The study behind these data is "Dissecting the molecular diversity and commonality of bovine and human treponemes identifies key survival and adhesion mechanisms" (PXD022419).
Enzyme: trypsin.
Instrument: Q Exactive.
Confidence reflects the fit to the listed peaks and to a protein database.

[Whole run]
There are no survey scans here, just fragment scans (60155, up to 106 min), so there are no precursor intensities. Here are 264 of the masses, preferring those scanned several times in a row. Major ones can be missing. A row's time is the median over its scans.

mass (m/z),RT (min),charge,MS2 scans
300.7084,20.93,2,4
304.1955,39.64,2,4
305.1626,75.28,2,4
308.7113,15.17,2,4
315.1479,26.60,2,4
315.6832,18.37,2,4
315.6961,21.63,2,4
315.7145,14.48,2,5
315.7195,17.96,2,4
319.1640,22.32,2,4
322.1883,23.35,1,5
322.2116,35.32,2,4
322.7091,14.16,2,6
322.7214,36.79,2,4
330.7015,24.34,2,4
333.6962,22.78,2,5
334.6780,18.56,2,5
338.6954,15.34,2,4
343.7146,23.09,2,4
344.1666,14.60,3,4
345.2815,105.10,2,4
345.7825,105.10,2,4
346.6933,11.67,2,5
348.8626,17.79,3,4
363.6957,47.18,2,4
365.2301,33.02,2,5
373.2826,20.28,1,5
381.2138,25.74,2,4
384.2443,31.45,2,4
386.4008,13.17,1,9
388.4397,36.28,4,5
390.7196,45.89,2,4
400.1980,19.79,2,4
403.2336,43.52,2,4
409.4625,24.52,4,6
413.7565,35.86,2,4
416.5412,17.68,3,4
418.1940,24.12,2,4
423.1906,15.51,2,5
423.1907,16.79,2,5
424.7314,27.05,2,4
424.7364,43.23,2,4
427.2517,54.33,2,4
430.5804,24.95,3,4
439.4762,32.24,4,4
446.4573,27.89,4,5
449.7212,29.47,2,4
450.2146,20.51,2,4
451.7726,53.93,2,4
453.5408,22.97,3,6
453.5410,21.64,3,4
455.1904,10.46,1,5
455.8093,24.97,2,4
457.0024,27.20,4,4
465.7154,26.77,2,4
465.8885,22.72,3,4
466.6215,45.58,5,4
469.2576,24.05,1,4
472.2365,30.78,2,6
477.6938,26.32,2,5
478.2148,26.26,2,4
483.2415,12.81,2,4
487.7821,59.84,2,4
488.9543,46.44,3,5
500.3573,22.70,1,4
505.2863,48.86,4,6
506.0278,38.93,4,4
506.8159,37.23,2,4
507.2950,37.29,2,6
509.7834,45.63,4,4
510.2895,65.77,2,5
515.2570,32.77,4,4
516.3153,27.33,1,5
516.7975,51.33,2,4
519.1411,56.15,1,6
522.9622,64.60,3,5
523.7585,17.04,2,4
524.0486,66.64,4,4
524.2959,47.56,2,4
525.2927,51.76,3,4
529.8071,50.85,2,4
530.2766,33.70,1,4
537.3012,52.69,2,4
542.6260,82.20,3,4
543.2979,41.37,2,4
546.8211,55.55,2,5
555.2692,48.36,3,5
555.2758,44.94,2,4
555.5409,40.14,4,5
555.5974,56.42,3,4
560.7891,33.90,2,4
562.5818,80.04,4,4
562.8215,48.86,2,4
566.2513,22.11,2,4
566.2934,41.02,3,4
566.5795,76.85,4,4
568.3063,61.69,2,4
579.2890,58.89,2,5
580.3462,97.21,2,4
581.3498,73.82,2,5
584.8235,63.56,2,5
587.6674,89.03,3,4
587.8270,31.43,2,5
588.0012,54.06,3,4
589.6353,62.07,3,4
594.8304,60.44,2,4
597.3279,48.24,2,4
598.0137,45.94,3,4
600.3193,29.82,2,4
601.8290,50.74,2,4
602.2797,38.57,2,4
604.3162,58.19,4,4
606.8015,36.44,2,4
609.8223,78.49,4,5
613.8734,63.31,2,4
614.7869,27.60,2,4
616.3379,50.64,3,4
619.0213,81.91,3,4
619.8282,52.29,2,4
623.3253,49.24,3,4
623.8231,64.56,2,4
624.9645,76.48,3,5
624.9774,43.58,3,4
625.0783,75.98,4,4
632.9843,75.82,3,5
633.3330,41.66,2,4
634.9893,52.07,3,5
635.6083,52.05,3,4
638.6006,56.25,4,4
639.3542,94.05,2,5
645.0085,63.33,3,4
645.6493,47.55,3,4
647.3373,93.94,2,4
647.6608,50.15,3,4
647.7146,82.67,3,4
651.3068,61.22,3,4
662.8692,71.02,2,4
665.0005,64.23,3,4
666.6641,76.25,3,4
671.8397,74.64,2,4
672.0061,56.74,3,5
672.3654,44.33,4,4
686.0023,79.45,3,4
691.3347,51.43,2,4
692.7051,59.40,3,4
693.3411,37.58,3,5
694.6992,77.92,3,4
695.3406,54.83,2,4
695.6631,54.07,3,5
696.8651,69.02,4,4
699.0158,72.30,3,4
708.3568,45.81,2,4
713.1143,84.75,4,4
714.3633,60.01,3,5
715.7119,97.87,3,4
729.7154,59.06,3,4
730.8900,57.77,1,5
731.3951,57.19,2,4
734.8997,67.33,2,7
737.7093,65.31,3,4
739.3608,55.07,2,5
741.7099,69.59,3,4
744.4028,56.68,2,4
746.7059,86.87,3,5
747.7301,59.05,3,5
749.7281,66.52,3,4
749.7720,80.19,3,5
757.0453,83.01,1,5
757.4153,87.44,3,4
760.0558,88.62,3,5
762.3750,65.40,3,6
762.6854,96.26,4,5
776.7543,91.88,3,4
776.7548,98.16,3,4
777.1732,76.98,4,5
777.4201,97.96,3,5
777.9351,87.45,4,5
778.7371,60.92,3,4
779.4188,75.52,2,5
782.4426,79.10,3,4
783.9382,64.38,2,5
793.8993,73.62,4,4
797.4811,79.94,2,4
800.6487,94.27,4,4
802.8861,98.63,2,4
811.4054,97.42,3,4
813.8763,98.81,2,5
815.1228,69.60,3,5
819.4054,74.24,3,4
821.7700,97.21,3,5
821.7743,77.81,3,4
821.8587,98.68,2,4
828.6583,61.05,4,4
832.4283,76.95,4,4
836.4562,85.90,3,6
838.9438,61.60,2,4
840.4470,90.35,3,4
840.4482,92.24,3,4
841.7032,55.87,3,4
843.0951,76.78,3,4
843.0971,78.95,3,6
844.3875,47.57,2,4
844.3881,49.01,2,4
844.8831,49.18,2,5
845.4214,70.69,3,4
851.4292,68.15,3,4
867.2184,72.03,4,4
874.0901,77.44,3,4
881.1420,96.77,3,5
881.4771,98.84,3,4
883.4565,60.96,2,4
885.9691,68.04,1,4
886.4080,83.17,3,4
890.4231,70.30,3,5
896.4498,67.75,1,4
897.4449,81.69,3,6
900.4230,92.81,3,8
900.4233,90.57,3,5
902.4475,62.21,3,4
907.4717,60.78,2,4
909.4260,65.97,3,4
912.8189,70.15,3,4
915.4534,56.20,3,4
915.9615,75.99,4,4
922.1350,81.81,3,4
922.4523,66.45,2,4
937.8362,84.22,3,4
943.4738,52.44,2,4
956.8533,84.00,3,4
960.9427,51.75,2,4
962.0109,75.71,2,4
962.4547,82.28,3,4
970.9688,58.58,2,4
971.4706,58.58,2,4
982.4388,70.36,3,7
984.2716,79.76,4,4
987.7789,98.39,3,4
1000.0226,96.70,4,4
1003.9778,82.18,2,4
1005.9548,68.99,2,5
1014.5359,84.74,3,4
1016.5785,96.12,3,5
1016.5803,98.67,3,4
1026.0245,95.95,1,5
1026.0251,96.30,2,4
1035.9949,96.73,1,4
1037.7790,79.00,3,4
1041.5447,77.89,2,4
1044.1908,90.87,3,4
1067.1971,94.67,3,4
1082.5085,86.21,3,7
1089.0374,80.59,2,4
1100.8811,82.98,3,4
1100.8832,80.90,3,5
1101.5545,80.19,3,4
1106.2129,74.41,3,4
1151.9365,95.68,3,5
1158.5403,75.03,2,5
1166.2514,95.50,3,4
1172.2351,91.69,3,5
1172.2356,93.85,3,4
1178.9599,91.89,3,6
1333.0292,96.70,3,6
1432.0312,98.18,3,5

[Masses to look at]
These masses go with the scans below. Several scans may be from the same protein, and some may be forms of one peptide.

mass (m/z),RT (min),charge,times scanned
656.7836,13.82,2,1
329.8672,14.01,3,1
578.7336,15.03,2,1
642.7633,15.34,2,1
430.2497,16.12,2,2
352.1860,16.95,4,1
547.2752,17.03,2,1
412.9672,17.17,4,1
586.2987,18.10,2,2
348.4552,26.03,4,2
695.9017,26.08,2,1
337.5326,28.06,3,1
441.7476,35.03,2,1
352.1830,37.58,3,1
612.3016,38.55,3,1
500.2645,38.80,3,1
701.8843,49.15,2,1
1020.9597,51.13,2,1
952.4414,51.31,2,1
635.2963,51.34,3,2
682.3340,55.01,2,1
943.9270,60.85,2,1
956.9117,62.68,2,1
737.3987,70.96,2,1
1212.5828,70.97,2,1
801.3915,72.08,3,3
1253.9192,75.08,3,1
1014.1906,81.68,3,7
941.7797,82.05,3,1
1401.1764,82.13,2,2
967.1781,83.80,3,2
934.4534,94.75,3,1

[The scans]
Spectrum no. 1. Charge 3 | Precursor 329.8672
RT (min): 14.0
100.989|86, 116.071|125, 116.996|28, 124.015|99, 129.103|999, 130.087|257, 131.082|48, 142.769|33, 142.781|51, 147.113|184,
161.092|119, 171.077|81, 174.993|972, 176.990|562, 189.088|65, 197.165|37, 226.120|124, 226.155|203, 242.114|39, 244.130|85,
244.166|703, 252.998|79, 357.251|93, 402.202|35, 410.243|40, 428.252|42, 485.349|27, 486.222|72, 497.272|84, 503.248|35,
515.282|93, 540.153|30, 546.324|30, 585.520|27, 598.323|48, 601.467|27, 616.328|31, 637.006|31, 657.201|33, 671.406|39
Fragment annotation: 129.10 (y1-H2O), 130.09 (y1-NH3), 147.11 (y1), 226.16 (y2-H2O), 244.17 (y2), 357.25 (y3), 428.25 (internal ADKL), 485.35 (y4), 486.22 (b5-NH3), 503.25 (b5), 671.41 (y6)
Matches:
1. KSTADKLPK (tentative)
2. KTSADKLPK (speculative)

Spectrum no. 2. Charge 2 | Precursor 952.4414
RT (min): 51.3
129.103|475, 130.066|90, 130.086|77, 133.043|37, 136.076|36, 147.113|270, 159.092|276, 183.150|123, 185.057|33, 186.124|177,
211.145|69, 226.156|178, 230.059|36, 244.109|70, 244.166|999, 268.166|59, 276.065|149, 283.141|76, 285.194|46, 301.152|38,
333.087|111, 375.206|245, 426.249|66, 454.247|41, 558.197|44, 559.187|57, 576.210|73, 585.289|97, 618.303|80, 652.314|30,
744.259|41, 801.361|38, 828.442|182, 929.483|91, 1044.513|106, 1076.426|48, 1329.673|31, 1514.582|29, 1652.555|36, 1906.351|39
Fragment annotation: 129.10 (y1-H2O), 130.09 (y1-NH3), 133.04 (a1), 147.11 (y1), 159.09 (immonium W), 183.15 (internal PI-CO), 186.12 (internal GK), 211.15 (internal PI), 226.16 (y2-H2O), 244.11 (internal GW), 244.17 (y2), 268.17 (internal PIG), 276.07 (b2), 301.15 (internal DGK), 333.09 (b3), 375.21 (y3), 454.25 (internal PIGW), 558.20 (b5-H2O), 559.19 (b5-NH3), 576.21 (b5), 585.29 (internal PIGWM), 618.30 (y5), 744.26 (b7-NH3), 828.44 (y7), 929.48 (y8), 1044.51 (y9), 1076.43 (b10)
Matches:
1. C(cam)DGKDNAVDTPIGWMPK (firm)

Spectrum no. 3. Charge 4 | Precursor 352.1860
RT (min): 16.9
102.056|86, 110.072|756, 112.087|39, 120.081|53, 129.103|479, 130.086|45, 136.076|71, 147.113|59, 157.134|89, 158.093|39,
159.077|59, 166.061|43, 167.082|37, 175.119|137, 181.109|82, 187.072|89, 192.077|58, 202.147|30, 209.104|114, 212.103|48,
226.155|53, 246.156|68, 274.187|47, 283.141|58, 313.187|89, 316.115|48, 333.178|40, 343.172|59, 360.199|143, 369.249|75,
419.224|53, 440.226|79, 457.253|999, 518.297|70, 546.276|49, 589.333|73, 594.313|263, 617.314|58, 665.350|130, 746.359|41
Fragment annotation: 102.06 (immonium E), 110.07 (immonium H), 112.09 (immonium R-NH3), 158.09 (y1-NH3), 159.08 (internal GE-CO), 167.08 (b2-H2O), 175.12 (y1), 181.11 (internal AH-CO), 187.07 (internal GE), 209.10 (internal AH), 212.10 (internal PN), 226.16 (internal PK), 246.16 (y2), 283.14 (internal PNA), 313.19 (b3), 316.12 (internal GEE), 333.18 (y6²⁺), 343.17 (y3-NH3), 360.20 (y3), 457.25 (y4), 594.31 (y5), 665.35 (y6)
Matches:
1. SPKGEEIAHPNAR (firm)

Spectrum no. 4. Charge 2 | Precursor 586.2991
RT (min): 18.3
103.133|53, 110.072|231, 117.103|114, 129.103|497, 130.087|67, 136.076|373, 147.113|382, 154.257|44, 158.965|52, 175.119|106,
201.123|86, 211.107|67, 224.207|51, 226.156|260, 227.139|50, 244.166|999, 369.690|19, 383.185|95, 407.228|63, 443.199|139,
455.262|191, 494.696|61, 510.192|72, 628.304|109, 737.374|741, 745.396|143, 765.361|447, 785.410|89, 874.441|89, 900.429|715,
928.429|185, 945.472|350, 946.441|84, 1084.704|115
Fragment annotation: 110.07 (immonium H), 129.10 (y1-H2O), 130.09 (y1-NH3), 136.08 (immonium Y), 147.11 (y1), 201.12 (a2), 211.11 (b2-H2O), 226.16 (y2-H2O), 227.14 (y2-NH3), 244.17 (y2), 383.19 (b6²⁺), 407.23 (y3), 628.30 (b5), 737.37 (a6), 765.36 (b6), 900.43 (a7), 928.43 (b7)
Matches:
1. DIRENHYPK (firm)

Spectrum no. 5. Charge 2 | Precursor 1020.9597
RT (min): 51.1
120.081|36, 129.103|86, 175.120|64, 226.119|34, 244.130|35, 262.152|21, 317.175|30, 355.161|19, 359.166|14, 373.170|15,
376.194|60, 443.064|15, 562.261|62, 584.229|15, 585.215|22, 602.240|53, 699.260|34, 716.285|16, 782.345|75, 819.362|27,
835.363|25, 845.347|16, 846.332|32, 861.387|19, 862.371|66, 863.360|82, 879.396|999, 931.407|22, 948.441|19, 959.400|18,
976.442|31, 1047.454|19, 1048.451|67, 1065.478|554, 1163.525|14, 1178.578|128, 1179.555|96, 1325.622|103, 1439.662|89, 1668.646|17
Fragment annotation: 120.08 (immonium F), 175.12 (y1), 226.12 (b2-H2O), 244.13 (b2), 262.15 (y2), 355.16 (b3-H2O), 359.17 (y3-NH3), 373.17 (b3), 376.19 (y3), 562.26 (y5), 584.23 (b5-H2O), 585.22 (b5-NH3), 602.24 (b5), 699.26 (b6-NH3), 716.29 (b6), 782.35 (y7), 835.36 (a7), 845.35 (b7-H2O), 846.33 (b7-NH3), 861.39 (y8-H2O), 862.37 (y8-NH3), 863.36 (b7), 879.40 (y8), 948.44 (a8), 959.40 (b8-NH3), 976.44 (b8), 1047.45 (y9-H2O), 1048.45 (y9-NH3), 1065.48 (y9), 1178.58 (y10), 1325.62 (y11), 1439.66 (y12)
Matches:
1. KDENDNFIWPGYGENSR (firm)

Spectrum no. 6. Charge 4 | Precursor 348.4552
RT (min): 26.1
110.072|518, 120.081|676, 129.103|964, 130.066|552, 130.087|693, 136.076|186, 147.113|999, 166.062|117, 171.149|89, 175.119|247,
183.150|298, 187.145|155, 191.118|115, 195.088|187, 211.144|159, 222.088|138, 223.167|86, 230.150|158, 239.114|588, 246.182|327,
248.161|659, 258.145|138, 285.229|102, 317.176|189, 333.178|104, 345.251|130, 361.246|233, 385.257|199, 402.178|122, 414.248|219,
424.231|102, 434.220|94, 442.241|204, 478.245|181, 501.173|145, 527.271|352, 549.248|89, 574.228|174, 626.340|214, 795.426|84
Fragment annotation: 110.07 (immonium H), 175.12 (y1), 414.25 (a4), 424.23 (b4-H2O), 442.24 (b4), 527.27 (y4), 626.34 (y5)
Matches:
1. RPSTIPLVHQSR (good)

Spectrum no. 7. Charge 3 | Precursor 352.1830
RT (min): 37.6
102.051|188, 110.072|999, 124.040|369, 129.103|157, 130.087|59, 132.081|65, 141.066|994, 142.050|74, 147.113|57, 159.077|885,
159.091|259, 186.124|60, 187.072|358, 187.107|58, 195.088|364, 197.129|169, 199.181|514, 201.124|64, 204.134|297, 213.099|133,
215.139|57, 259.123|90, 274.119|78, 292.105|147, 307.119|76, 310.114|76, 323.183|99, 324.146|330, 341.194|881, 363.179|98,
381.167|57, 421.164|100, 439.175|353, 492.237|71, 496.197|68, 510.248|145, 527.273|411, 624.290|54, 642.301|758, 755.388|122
Fragment annotation: 110.07 (immonium H), 129.10 (y1-H2O), 130.09 (y1-NH3), 147.11 (y1), 159.08 (a2), 159.09 (immonium W), 186.12 (y2-H2O), 187.07 (b2), 187.11 (y2-NH3), 195.09 (internal HG), 204.13 (y2), 323.18 (y3-H2O), 324.15 (internal WH), 341.19 (y3), 381.17 (internal WHG), 439.18 (internal DWH), 496.20 (internal DWHG), 527.27 (y4), 624.29 (y5-H2O), 642.30 (y5), 755.39 (y6)
Matches:
1. GELIDWHGK (firm)

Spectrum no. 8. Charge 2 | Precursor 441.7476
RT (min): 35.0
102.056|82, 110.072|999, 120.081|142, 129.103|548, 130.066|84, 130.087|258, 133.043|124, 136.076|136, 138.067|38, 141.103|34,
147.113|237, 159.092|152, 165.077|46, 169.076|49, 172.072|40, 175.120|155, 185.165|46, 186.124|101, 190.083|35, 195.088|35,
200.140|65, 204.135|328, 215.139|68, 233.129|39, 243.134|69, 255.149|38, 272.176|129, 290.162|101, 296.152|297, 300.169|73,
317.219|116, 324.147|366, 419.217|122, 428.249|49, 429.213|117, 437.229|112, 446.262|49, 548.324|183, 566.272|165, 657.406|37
Fragment annotation: 102.06 (immonium E), 110.07 (immonium H), 129.10 (y1-H2O), 130.09 (y1-NH3), 147.11 (y1), 159.09 (immonium W), 186.12 (y2-H2O), 204.14 (y2), 215.14 (internal IE-CO), 243.13 (internal IE), 272.18 (internal WI-CO), 296.15 (a2), 300.17 (internal WI), 317.22 (y3), 324.15 (b2), 419.22 (b3-H2O), 428.25 (y4-H2O), 429.21 (internal WIE), 437.23 (b3), 446.26 (y4), 566.27 (b4)
Matches:
1. HWIEIGK (firm)

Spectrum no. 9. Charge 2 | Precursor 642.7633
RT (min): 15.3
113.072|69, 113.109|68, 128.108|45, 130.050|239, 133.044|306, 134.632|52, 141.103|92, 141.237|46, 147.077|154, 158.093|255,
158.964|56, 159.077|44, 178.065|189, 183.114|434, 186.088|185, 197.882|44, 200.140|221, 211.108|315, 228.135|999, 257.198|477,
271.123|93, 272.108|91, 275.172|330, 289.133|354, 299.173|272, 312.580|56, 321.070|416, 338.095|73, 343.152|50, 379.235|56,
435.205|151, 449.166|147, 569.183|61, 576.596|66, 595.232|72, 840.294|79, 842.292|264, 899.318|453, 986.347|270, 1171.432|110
Fragment annotation: 130.05 (y1-NH3), 133.04 (immonium C(cam)), 147.08 (y1), 158.09 (internal NA-CO), 159.08 (internal AS), 186.09 (internal NA), 200.14 (a2), 211.11 (b2-NH3), 228.14 (b2), 275.17 (y2), 289.13 (internal C(cam)K), 299.17 (b3), 321.07 (internal C(cam)C(cam)), 435.21 (y3), 449.17 (internal C(cam)C(cam)K), 595.23 (y4), 842.29 (y6), 899.32 (y7), 986.35 (y8), 1171.43 (y10)
Matches:
1. INASGSC(cam)C(cam)C(cam)KQ (firm)

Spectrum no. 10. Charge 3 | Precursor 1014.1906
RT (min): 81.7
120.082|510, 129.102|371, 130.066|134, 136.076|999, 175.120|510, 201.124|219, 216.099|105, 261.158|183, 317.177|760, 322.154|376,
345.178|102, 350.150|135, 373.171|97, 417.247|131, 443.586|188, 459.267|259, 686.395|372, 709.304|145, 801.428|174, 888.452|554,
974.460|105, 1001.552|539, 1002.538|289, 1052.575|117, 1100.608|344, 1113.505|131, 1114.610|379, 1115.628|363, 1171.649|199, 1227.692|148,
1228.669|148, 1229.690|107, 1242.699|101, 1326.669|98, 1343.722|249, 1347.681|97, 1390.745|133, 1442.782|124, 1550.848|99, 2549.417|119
Fragment annotation: 120.08 (immonium F), 175.12 (y1), 201.12 (internal SI), 261.16 (internal FL), 373.17 (internal VGSE), 417.25 (internal GVFL), 459.27 (y4), 686.40 (y6), 709.30 (b6), 801.43 (y7), 888.45 (y8), 1001.55 (y9), 1100.61 (y10), 1113.51 (b10), 1171.65 (y11), 1242.70 (y12), 1343.72 (y13), 1442.78 (y14)
Matches:
1. DWNHGVFLGSIVGSEVTAAVISDQVGQVR (good)

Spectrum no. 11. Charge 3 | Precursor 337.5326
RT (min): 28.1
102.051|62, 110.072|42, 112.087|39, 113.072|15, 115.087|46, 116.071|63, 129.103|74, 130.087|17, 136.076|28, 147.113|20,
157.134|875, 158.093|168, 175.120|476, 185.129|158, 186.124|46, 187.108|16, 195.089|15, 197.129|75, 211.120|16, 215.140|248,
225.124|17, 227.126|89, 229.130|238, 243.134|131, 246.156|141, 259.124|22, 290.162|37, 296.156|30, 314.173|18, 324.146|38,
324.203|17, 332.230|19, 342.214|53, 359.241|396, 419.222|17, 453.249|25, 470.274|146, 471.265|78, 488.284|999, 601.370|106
Fragment annotation: none made
Matches: unassigned

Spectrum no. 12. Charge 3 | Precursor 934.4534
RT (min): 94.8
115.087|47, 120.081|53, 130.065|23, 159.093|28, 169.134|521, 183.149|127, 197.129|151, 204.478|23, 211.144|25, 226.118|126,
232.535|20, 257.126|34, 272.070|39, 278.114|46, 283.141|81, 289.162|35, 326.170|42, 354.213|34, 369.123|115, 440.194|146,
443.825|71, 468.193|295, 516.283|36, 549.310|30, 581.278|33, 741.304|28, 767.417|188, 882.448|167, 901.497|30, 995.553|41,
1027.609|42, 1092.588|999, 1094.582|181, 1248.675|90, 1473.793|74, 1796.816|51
Fragment annotation: 120.08 (immonium F), 159.09 (immonium W), 169.13 (internal PV-CO), 183.15 (internal PI-CO), 197.13 (internal PV), 211.14 (internal PI), 226.12 (internal PQ), 272.07 (b2-NH3), 283.14 (internal PQG), 289.16 (y3), 326.17 (internal PID), 369.12 (b3-NH3), 468.19 (b4-NH3), 549.31 (y5), 581.28 (b5-NH3), 767.42 (y7), 882.45 (y8), 1092.59 (y10), 1248.68 (y12), 1473.79 (y14)
Matches:
1. QC(cam)PVIADNWEDPQGVPIDAFLFGGR (good)

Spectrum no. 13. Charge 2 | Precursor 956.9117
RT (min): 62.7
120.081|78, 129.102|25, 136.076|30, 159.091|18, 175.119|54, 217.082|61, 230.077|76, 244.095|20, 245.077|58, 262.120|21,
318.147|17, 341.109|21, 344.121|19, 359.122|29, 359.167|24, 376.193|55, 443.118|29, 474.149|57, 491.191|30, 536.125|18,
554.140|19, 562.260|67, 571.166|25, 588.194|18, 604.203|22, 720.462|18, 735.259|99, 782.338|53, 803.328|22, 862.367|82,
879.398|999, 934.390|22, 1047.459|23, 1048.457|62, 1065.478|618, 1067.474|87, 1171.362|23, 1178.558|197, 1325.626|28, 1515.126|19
Relative to scan 5, this peptide measures about 128.10 Da lighter. Shared peaks include that scan's y1, y3, y5, y7, y8, y9, y10 and y11. Shifted by that mass: scan 5's b3 to 245.08 (b2 here), b5 to 474.15 (b4 here), b6 to 588.19 (b5 here), b7 to 735.26 (b6 here).
Fragment annotation: 120.08 (immonium F), 136.08 (immonium Y), 159.09 (immonium W), 175.12 (y1), 217.08 (a2), 230.08 (internal ND), 244.10 (internal EN), 245.08 (b2), 262.12 (internal NF), 318.15 (internal PGY), 341.11 (b3-H2O), 344.12 (internal NDN), 359.12 (b3), 359.17 (y3-NH3), 376.19 (y3), 474.15 (b4), 491.19 (internal NDNF), 562.26 (y5), 571.17 (b5-NH3), 588.19 (b5), 735.26 (b6), 782.34 (y7), 862.37 (y8-NH3), 879.40 (y8), 1047.46 (y9-H2O), 1048.46 (y9-NH3), 1065.48 (y9), 1178.56 (y10), 1325.63 (y11)
Matches:
1. DENDNFIWPGYGENSR (firm)

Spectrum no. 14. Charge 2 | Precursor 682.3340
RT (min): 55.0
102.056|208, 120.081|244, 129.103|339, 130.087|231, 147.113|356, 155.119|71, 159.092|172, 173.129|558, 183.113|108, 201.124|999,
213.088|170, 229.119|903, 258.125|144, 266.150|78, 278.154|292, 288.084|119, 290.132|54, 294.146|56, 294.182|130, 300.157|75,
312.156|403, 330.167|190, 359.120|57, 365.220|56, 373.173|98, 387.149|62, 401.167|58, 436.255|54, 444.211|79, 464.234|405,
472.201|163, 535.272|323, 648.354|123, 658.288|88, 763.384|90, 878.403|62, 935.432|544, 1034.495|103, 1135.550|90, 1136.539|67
Fragment annotation: 102.06 (immonium E), 129.10 (y1-H2O), 130.09 (y1-NH3), 147.11 (y1), 159.09 (immonium W), 201.12 (a2), 229.12 (b2), 258.13 (internal AW), 278.15 (y2), 288.08 (internal GDD), 300.16 (internal DIA), 312.16 (b3-H2O), 330.17 (b3), 373.17 (internal TVGD), 387.15 (internal VGDD), 401.17 (internal GDDI), 464.23 (y3), 535.27 (y4), 648.35 (y5), 763.38 (y6), 878.40 (y7), 935.43 (y8), 1034.50 (y9), 1135.55 (y10)
Matches:
1. VETVGDDIAWMK (firm)

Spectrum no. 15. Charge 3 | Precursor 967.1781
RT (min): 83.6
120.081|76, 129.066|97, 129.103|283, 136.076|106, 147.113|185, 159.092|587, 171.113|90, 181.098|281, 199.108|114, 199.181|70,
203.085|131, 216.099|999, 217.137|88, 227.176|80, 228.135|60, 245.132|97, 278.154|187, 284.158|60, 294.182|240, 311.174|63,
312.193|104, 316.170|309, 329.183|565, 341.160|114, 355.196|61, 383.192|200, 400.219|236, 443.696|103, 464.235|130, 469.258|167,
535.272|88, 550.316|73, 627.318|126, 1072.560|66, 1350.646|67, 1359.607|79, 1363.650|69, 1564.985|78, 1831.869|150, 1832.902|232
Fragment annotation: 129.10 (y1-H2O), 147.11 (y1), 159.09 (immonium W), 171.11 (internal PT-CO), 181.10 (internal PT-H2O), 199.11 (internal PT), 199.18 (internal LI-CO), 203.09 (internal AM), 216.10 (b2), 217.14 (internal ML-CO), 227.18 (internal LI), 228.14 (internal NL), 245.13 (internal ML), 278.15 (y2), 294.18 (internal IPT-H2O), 311.17 (b3-H2O), 312.19 (internal IPT), 316.17 (y5-NH3²⁺), 329.18 (b3), 341.16 (internal PGW), 383.19 (b4-NH3), 400.22 (b4), 464.24 (y3), 469.26 (internal PGWK), 535.27 (y4), 627.32 (b6-NH3), 1363.65 (y12)
Matches:
1. TNLAMLIPTLPGWKVETVGDDIAWMK (tentative)
2. TNLAMLIPTIPGWKVETVGDDIAWMK (tentative)

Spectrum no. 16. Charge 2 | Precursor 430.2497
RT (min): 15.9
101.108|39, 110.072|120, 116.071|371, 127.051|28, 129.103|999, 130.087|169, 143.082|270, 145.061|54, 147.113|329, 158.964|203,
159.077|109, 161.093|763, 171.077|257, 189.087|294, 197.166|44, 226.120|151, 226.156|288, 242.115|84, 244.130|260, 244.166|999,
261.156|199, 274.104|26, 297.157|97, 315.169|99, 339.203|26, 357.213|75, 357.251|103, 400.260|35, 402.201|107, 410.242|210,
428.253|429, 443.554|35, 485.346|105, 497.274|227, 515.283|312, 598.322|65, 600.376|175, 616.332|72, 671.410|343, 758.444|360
Fragment annotation: 101.11 (immonium K), 129.10 (y1-H2O), 130.09 (y1-NH3), 147.11 (y1), 159.08 (internal SA), 161.09 (a2), 171.08 (b2-H2O), 189.09 (b2), 226.16 (y2-H2O), 242.12 (b3-H2O), 244.13 (internal DK), 244.17 (y2), 274.10 (internal SAD), 315.17 (internal ADK), 357.21 (internal DKL), 357.25 (y3), 402.20 (internal SADK), 428.25 (internal ADKL), 485.35 (y4), 598.32 (b6-H2O), 600.38 (y5), 616.33 (b6), 671.41 (y6), 758.44 (y7)
Matches:
1. TSADKLPK (good)

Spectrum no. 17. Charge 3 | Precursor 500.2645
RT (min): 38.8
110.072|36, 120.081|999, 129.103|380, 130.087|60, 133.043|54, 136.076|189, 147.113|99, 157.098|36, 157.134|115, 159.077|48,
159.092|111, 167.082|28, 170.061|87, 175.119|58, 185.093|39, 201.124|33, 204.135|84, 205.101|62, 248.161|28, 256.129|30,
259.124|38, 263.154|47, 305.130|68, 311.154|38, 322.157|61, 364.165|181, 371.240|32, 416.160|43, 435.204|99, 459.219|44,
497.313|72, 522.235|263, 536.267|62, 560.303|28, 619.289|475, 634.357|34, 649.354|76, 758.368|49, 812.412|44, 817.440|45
Fragment annotation: 120.08 (immonium F), 129.10 (y1-H2O), 130.09 (y1-NH3), 133.04 (immonium C(cam)), 136.08 (immonium Y), 147.11 (y1), 157.10 (internal PS-CO), 159.08 (internal TG), 167.08 (internal PS-H2O), 185.09 (internal PS), 204.14 (y2), 256.13 (internal PSA), 364.17 (y3), 416.16 (internal PSAC(cam)), 435.20 (y4), 522.24 (y5), 619.29 (y6)
Matches:
1. VKYITGAFPSAC(cam)GK (good)

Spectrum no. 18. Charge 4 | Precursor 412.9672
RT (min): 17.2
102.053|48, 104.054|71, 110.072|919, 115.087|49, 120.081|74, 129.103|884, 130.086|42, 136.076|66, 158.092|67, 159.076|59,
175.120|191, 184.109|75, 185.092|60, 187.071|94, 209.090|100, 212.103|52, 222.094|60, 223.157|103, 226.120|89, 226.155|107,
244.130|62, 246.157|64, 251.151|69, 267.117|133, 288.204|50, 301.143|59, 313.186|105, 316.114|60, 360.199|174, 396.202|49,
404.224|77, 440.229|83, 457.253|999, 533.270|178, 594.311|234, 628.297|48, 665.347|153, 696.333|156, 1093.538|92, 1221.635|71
Relative to scan 3, the neutral mass is about 243.12 Da heavier. Recurring here: that scan's y1, y2, y3, y4, y5 and y6.
Fragment annotation: 110.07 (immonium H), 158.09 (y1-NH3), 159.08 (internal GE-CO), 175.12 (y1), 184.11 (internal PN-CO), 185.09 (internal SP), 187.07 (internal GE), 212.10 (internal PN), 226.12 (b2-H2O), 226.16 (internal PK), 244.13 (b2), 246.16 (y2), 313.19 (internal KSP), 316.11 (internal GEE), 360.20 (y3), 440.23 (y12³⁺), 457.25 (y4), 594.31 (y5), 665.35 (y6), 1093.54 (y10), 1221.64 (y11)
Matches:
1. DKSPKGEEIAHPNAR (firm)

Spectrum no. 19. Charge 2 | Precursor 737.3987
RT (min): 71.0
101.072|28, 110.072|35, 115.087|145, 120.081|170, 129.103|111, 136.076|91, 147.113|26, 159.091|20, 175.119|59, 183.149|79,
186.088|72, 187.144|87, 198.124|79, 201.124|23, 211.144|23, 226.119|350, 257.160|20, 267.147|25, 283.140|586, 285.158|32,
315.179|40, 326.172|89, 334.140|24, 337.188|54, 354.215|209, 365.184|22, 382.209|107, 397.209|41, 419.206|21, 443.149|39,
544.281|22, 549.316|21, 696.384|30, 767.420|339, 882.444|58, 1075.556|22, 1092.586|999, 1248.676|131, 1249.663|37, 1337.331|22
Against scan 12, this peptide measures about 1327.56 Da lighter. Shared peaks include scan 12's y5, y7, y8, y10 and y12.
Fragment annotation: 101.07 (immonium Q), 120.08 (immonium F), 175.12 (y1), 183.15 (internal PI-CO), 186.09 (internal QG), 198.12 (a2), 211.14 (internal PI), 226.12 (b2), 283.14 (b3), 285.16 (internal QGV), 326.17 (internal PID), 334.14 (internal DAF), 354.22 (a4), 365.18 (b4-NH3), 382.21 (b4), 397.21 (internal PIDA), 419.21 (y4-NH3), 544.28 (internal PIDAF), 549.32 (y5), 696.38 (y6), 767.42 (y7), 882.44 (y8), 1075.56 (y10-NH3), 1092.59 (y10), 1248.68 (y12)
Matches:
1. PQGVPIDAFLFGGR (firm)

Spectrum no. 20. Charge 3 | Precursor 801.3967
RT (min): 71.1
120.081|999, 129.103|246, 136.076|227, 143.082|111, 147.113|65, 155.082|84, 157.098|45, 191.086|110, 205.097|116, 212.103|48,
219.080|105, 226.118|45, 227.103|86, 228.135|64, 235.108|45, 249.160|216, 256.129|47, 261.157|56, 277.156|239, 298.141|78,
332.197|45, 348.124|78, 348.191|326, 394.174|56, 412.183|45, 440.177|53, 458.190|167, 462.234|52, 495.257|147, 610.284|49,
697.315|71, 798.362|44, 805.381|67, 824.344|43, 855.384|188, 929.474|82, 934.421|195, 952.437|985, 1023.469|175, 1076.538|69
Fragment annotation: 120.08 (immonium F), 129.10 (y1-H2O), 136.08 (immonium Y), 147.11 (y1), 155.08 (internal PG), 157.10 (internal GV), 205.10 (internal GF), 212.10 (internal NP), 226.12 (internal APG), 227.10 (internal PE), 228.14 (internal IN), 235.11 (internal YA), 249.16 (a2), 256.13 (internal PGT), 261.16 (y2), 277.16 (b2), 298.14 (internal PEA), 348.19 (b3), 412.18 (internal NPEA), 458.19 (internal PGTSD), 462.23 (internal YAIN), 495.26 (y4), 610.28 (y5), 697.32 (y6), 798.36 (y7), 855.38 (y8), 929.47 (b9), 934.42 (y9-H2O), 952.44 (y9), 1023.47 (y10), 1076.54 (b10)
Matches:
1. LYAINPEAGFFGVAPGTSDFSNK (firm)

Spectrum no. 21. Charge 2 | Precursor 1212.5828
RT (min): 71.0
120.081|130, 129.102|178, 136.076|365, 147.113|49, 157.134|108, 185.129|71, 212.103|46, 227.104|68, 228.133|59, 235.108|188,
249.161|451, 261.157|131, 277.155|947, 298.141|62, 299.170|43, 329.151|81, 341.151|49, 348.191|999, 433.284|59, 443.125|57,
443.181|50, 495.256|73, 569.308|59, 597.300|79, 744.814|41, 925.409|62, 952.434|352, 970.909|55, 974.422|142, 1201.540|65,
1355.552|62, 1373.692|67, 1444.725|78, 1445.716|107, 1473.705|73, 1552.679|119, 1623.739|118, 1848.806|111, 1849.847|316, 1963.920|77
Fragment annotation: 120.08 (immonium F), 129.10 (y1-H2O), 136.08 (immonium Y), 147.11 (y1), 157.13 (internal AI-CO), 185.13 (internal AI), 212.10 (internal NP), 227.10 (internal PE), 228.13 (internal IN), 235.11 (internal YA), 249.16 (a2), 261.16 (y2), 277.16 (b2), 298.14 (internal PEA), 299.17 (internal AIN), 348.19 (b3), 495.26 (y4), 925.41 (y18²⁺), 974.42 (y9), 1201.54 (y12), 1552.68 (y15), 1623.74 (y16), 1849.85 (y18)
Matches:
1. LYAINPEAGFFGVAPGTSDFSNK and a sodium ion in place of a proton (+21.982 Da), position not fixed by the fragments (tentative)

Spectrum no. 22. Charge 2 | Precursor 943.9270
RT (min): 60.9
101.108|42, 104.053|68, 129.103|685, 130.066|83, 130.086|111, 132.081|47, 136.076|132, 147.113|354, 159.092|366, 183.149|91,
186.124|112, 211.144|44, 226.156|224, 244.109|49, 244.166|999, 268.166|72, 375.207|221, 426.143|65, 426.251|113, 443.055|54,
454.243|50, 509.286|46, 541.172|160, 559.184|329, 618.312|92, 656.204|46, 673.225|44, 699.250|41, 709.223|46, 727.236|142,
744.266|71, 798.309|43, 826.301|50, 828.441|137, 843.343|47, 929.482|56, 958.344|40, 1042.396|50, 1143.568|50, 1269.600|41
Compared with scan 2, this peptide measures about 17.03 Da lighter. Shared peaks include scan 2's y1, y2, y3, y5, y7 and y8. Moved by the same mass: scan 2's b5 to 559.18.
Fragment annotation: 101.11 (immonium K), 104.05 (immonium M), 129.10 (y1-H2O), 130.09 (y1-NH3), 147.11 (y1), 159.09 (immonium W), 183.15 (internal PI-CO), 186.12 (internal GK), 211.14 (internal PI), 226.16 (y2-H2O), 244.11 (internal GW), 244.17 (y2), 268.17 (internal PIG), 375.21 (y3), 426.14 (b4-H2O), 454.24 (internal PIGW), 541.17 (b5-H2O), 559.18 (b5), 618.31 (y5), 656.20 (b6-NH3), 673.23 (b6), 727.24 (b7-NH3), 744.27 (b7), 826.30 (b8-NH3), 828.44 (y7), 843.34 (b8), 929.48 (y8), 958.34 (b9), 1042.40 (b10-NH3), 1143.57 (y10)
Matches:
1. C(pyrocam)DGKDNAVDTPIGWMPK (fair)

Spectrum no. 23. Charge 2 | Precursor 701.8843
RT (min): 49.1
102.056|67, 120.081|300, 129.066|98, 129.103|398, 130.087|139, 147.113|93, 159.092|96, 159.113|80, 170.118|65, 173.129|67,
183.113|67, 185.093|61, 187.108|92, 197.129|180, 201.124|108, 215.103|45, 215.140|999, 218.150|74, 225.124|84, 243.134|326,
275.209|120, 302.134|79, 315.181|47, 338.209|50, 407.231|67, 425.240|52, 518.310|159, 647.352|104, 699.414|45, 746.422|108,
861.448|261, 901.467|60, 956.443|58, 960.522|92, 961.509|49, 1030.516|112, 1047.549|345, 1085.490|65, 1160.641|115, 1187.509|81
Fragment annotation: 102.06 (a1), 129.10 (y1-H2O), 130.09 (y1-NH3), 147.11 (y1), 159.09 (immonium W), 159.11 (internal SV-CO), 173.13 (internal LS-CO), 183.11 (internal LS-H2O), 187.11 (internal SV), 201.12 (internal LS), 215.10 (internal VD), 215.14 (a2), 225.12 (b2-H2O), 243.13 (b2), 275.21 (y2), 302.13 (internal SVD), 315.18 (internal WK), 338.21 (b3-H2O), 425.24 (b4-H2O), 518.31 (y4), 647.35 (y5), 746.42 (y6), 861.45 (y7), 960.52 (y8), 1030.52 (y9-NH3), 1047.55 (y9), 1160.64 (y10)
Matches:
1. EILSVDVEGWKK (firm)

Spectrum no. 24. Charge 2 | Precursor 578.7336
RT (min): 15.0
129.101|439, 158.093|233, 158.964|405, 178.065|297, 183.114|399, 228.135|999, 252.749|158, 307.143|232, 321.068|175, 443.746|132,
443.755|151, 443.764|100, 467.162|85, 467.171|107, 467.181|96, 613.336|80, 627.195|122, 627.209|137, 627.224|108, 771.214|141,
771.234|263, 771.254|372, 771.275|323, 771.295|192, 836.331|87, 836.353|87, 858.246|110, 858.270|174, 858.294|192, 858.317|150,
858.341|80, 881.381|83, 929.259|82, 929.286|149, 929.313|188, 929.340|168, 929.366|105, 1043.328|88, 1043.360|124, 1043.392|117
Compared with scan 9, the neutral mass is about 128.06 Da lighter. The peaks in common include scan 9's b2. Moved by the same mass: scan 9's y3 to 307.14 (y2 here), y4 to 467.17 (y3 here), y7 to 771.25 (y6 here), y8 to 858.29 (y7 here), y10 to 1043.36 (y9 here).
Fragment annotation: 129.10 (y1-H2O), 228.14 (b2), 307.14 (y2), 467.17 (y3), 627.21 (y4), 771.25 (y6), 858.29 (y7), 929.34 (y8), 1043.36 (y9)
Matches:
1. INASGSC(cam)C(cam)C(cam)K (firm)

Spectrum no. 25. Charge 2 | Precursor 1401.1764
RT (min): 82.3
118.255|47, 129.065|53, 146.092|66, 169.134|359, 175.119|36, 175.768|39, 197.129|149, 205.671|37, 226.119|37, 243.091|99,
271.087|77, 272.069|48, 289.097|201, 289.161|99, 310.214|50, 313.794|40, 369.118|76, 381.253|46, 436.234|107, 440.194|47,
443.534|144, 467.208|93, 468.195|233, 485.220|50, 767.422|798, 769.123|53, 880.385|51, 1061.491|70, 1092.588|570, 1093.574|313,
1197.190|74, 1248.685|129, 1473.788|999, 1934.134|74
The same neutral mass as scan 12, in a different charge state, but 12 min earlier. Recurring here: that scan's y3, y7, y10, y12 and y14.
Fragment annotation: 169.13 (internal PV-CO), 175.12 (y1), 197.13 (internal PV), 226.12 (internal PQ), 271.09 (b2-H2O), 272.07 (b2-NH3), 289.10 (b2), 289.16 (y3), 310.21 (internal PVI), 381.25 (internal PVIA), 436.23 (y4), 467.21 (b4-H2O), 468.20 (b4-NH3), 485.22 (b4), 767.42 (y7), 1092.59 (y10), 1248.69 (y12), 1473.79 (y14)
Matches:
1. QC(cam)PVIADNWEDPQGVPIDAFLFGGR (good)

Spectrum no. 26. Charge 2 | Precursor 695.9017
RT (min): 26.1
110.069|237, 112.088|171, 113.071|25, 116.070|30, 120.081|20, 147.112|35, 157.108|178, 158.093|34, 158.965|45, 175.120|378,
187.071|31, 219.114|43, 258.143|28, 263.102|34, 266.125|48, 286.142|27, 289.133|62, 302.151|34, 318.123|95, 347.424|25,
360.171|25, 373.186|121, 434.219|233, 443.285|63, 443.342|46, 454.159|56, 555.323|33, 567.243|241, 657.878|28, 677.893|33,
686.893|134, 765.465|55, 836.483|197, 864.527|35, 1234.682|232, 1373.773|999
Fragment annotation: 110.07 (immonium H), 112.09 (immonium R-NH3), 157.11 (y1-H2O), 158.09 (y1-NH3), 175.12 (y1), 286.14 (internal PST), 373.19 (y3-NH3), 555.32 (b5), 686.89 (parent-H2O²⁺), 765.47 (b7), 836.48 (y7), 864.53 (b8), 1234.68 (y11)
Matches:
1. RPSTIPLVHQSR (good)

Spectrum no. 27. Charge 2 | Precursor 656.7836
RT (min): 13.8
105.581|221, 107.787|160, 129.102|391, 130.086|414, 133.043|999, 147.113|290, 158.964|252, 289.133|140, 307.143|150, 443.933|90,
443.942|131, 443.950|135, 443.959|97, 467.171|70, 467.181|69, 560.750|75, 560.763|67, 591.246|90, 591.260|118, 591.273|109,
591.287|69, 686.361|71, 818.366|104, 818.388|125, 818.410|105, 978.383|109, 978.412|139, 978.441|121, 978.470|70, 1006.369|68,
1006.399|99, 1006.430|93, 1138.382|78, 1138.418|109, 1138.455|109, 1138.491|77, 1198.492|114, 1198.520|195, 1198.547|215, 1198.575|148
Fragment annotation: 129.10 (y1-H2O), 130.09 (y1-NH3), 133.04 (immonium C(cam)), 147.11 (y1), 289.13 (y2-H2O), 307.14 (y2), 467.17 (y3), 686.36 (b7), 1006.43 (b9), 1138.46 (y10-H2O)
Matches:
1. RINASGSC(cam)C(cam)C(cam)K (good)

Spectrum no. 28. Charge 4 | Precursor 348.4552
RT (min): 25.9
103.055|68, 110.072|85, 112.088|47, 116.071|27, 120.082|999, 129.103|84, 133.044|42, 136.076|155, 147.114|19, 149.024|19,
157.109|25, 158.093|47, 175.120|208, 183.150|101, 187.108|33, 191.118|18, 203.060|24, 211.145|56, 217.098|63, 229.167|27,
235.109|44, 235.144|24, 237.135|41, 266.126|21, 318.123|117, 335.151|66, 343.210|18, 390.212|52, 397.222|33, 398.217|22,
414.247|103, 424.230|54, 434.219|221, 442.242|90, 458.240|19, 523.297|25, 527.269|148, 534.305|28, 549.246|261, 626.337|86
Same precursor as scan 6 and at about the same time. Recurring here: scan 6's b4, y1, y4 and y5.
Fragment annotation: 110.07 (immonium H), 112.09 (immonium R-NH3), 157.11 (y1-H2O), 158.09 (y1-NH3), 175.12 (y1), 237.14 (b2-NH3), 390.21 (y3), 414.25 (a4), 424.23 (b4-H2O), 442.24 (b4), 527.27 (y4), 626.34 (y5)
Matches:
1. RPSTIPLVHQSR (good)

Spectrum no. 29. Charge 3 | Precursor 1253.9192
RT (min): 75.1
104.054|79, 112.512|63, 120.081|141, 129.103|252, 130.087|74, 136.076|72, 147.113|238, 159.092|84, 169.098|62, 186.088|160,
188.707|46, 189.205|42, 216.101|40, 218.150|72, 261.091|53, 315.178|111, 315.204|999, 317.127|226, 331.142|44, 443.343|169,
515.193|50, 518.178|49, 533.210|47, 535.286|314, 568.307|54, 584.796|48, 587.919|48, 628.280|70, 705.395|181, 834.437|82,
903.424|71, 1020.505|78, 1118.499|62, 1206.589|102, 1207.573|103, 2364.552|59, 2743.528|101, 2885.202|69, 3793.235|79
Fragment annotation: 104.05 (immonium M), 120.08 (immonium F), 129.10 (y1-H2O), 130.09 (y1-NH3), 136.08 (immonium Y), 147.11 (y1), 159.09 (immonium W), 169.10 (internal PA), 186.09 (b2), 218.15 (y2), 261.09 (internal ME), 315.20 (y3), 317.13 (b3), 331.14 (internal C(cam)GL), 515.19 (b5-H2O), 533.21 (b5), 535.29 (y5), 628.28 (b6-H2O), 705.40 (y7), 834.44 (y8), 903.42 (b8), 1020.51 (y9), 1118.50 (b10), 1206.59 (y10)
Matches:
1. NAMESIKENTIFTNC(cam)GLTEDGDIWWEGIGYPAK (good)

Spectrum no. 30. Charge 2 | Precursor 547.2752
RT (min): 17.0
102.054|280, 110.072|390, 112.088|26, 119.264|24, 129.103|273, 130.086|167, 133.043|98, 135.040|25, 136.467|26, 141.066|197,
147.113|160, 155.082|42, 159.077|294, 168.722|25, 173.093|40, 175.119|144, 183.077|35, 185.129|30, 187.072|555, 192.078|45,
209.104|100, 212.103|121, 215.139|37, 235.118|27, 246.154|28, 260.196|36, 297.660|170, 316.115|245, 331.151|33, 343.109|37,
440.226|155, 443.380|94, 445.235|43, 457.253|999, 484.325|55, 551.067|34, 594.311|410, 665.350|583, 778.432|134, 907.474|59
Compared with scan 3, the neutral mass is about 312.18 Da lighter. Recurring here: that scan's y1, y2, y4, y5 and y6.
Fragment annotation: 102.05 (immonium E), 110.07 (immonium H), 112.09 (immonium R-NH3), 159.08 (a2), 175.12 (y1), 185.13 (internal IA), 187.07 (b2), 209.10 (internal AH), 212.10 (internal PN), 235.12 (internal HP), 246.15 (y2), 297.66 (y5²⁺), 316.12 (b3), 440.23 (y4-NH3), 445.24 (y8-H2O²⁺), 457.25 (y4), 594.31 (y5), 665.35 (y6), 778.43 (y7), 907.47 (y8)
Matches:
1. GEEIAHPNAR (firm)

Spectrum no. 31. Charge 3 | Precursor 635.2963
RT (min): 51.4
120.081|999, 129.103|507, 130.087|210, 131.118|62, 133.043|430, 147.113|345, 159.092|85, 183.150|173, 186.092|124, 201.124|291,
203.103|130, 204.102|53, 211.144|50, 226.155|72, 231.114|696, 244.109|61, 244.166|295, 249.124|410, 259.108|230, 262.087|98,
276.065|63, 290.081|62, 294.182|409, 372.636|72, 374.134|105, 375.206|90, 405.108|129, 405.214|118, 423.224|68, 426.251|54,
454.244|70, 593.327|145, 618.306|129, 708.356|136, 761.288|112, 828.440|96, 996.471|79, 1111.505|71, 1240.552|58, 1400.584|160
The same neutral mass as scan 2, in a different charge state and at about the same time. Recurring here: scan 2's b2, y1, y2, y3, y5 and y7.
Fragment annotation: 129.10 (y1-H2O), 130.09 (y1-NH3), 133.04 (a1), 147.11 (y1), 159.09 (immonium W), 226.16 (y2-H2O), 244.17 (y2), 276.07 (b2), 372.64 (b7-NH3²⁺), 375.21 (y3), 454.24 (internal PIGW), 618.31 (y5), 761.29 (b7), 828.44 (y7)
Matches:
1. C(cam)DGKDNAVDTPIGWMPK (good)
Probably mixed in: EFDLC(cam)EDC(cam)KDGIEFK/3 at m/z 635.61, with 294.18 (y2), 423.22 (y3), 593.33 (y5), 708.36 (y6), 1111.51 (y9), 1240.55 (y10), 1400.58 (y11)

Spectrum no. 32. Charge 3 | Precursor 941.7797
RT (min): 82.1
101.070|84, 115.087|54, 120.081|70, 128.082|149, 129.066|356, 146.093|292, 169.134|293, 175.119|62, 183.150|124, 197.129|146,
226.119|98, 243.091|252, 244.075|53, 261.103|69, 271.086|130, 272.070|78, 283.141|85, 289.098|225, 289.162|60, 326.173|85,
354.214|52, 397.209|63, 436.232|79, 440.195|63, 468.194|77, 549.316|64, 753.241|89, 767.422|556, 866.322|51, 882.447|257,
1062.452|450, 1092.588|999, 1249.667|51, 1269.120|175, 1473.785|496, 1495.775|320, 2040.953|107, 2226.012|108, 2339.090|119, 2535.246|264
Fragment annotation: 101.07 (a1), 120.08 (immonium F), 169.13 (internal PV-CO), 175.12 (y1), 197.13 (internal PV), 226.12 (internal PQ), 261.10 (a2), 271.09 (b2-H2O), 272.07 (b2-NH3), 283.14 (internal PQG), 289.10 (b2), 289.16 (y3), 326.17 (internal PID), 397.21 (internal PIDA), 436.23 (y4), 468.19 (b4-NH3), 549.32 (y5), 767.42 (y7), 882.45 (y8), 1092.59 (y10), 1473.79 (y14), 2226.01 (y20), 2339.09 (y21), 2535.25 (y23)
Matches:
1. QC(cam)PVIADNWEDPQGVPIDAFLFGGR and a sodium ion in place of a proton (+21.982 Da), position not fixed by the fragments (tentative)

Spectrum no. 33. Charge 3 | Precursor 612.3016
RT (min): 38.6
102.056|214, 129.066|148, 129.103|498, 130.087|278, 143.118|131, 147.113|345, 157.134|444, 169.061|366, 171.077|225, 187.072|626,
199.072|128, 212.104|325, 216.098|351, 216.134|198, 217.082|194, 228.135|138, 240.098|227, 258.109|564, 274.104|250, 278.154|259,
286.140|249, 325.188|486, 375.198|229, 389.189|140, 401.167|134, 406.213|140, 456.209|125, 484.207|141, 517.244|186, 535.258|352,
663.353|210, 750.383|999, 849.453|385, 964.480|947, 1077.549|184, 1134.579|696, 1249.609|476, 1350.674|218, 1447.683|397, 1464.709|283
Fragment annotation: 102.06 (a1), 129.07 (internal GA), 129.10 (y1-H2O), 130.09 (y1-NH3), 147.11 (y1), 169.06 (b2-H2O), 187.07 (b2), 199.07 (internal TD-H2O), 216.10 (internal NT), 216.13 (internal SK), 217.08 (internal TD), 228.14 (internal IN), 240.10 (b3-H2O), 258.11 (b3), 274.10 (internal TDG), 278.15 (y2), 286.14 (internal DGL), 389.19 (y3-NH3), 401.17 (internal DGLD), 406.21 (y3), 517.24 (y4-H2O), 535.26 (y4), 663.35 (y5), 750.38 (y6), 849.45 (y7), 964.48 (y8), 1134.58 (y10), 1249.61 (y11), 1350.67 (y12), 1447.68 (y13-NH3), 1464.71 (y13)
Matches:
1. EGAINTDGLDVSKEQMK (firm)

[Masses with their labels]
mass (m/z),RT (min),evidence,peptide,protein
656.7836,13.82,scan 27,RINASGSC(cam)C(cam)C(cam)K,pckG
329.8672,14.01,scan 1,KSTADKLPK (uncertain),-
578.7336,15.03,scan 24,INASGSC(cam)C(cam)C(cam)K,pckG
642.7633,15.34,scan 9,INASGSC(cam)C(cam)C(cam)KQ,pckG
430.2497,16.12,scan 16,TSADKLPK,pckG
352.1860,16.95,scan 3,SPKGEEIAHPNAR,pckG
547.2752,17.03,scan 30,GEEIAHPNAR,pckG
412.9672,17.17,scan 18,DKSPKGEEIAHPNAR,pckG
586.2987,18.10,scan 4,DIRENHYPK,pckG
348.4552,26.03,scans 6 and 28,RPSTIPLVHQSR,pckG
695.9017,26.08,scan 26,RPSTIPLVHQSR,pckG
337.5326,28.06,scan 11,unknown,-
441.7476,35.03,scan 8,HWIEIGK,pckG
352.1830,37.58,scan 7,GELIDWHGK,pckG
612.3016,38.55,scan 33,EGAINTDGLDVSKEQMK,pckG
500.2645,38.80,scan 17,VKYITGAFPSAC(cam)GK,pckG
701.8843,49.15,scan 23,EILSVDVEGWKK,pckG
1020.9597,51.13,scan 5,KDENDNFIWPGYGENSR,pckG
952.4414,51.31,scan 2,C(cam)DGKDNAVDTPIGWMPK,pckG
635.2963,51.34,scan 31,C(cam)DGKDNAVDTPIGWMPK,pckG
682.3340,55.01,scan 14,VETVGDDIAWMK,pckG
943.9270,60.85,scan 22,C(pyrocam)DGKDNAVDTPIGWMPK (uncertain),"pckG, if the peptide is right"
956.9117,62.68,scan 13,DENDNFIWPGYGENSR,pckG
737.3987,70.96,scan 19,PQGVPIDAFLFGGR,pckG
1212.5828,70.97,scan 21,"LYAINPEAGFFGVAPGTSDFSNK and a sodium ion in place of a proton (+21.982 Da), position not fixed by the fragments (only a guess)","pckG, if the peptide is right"
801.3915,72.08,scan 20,LYAINPEAGFFGVAPGTSDFSNK,pckG
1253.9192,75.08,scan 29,NAMESIKENTIFTNC(cam)GLTEDGDIWWEGIGYPAK,pckG
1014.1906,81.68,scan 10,DWNHGVFLGSIVGSEVTAAVISDQVGQVR,pckG
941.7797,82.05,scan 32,QC(cam)PVIADNWEDPQGVPIDAFLFGGR + a sodium ion in place of a proton (+21.982 Da) (site open) (only a guess),"pckG, if the peptide is right"
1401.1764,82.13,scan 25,QC(cam)PVIADNWEDPQGVPIDAFLFGGR,pckG
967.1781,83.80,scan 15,TNLAMLIPTLPGWKVETVGDDIAWMK (I or L uncertain),pckG
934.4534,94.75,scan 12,QC(cam)PVIADNWEDPQGVPIDAFLFGGR,pckG

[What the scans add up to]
- Scans 2, 3, 4, 5, 6, 7, 8, 9, 10, 12, 13, 14, 15, 16, 17, 18, 19, 20, 23, 24, 25, 26, 27, 28, 29, 30, 31 and 33: 24 peptides of Phosphoenolpyruvate carboxykinase [GTP] (pckG, A0A0B7H049, Treponema phagedenis). These scans cover residues 255-294, 301-365, 373-387, 394-459, 479-485, 487-494, 503-519, 528-573, 577-585 and 604-615 of its 615 residues. Scans 21, 22 and 32 may belong here too.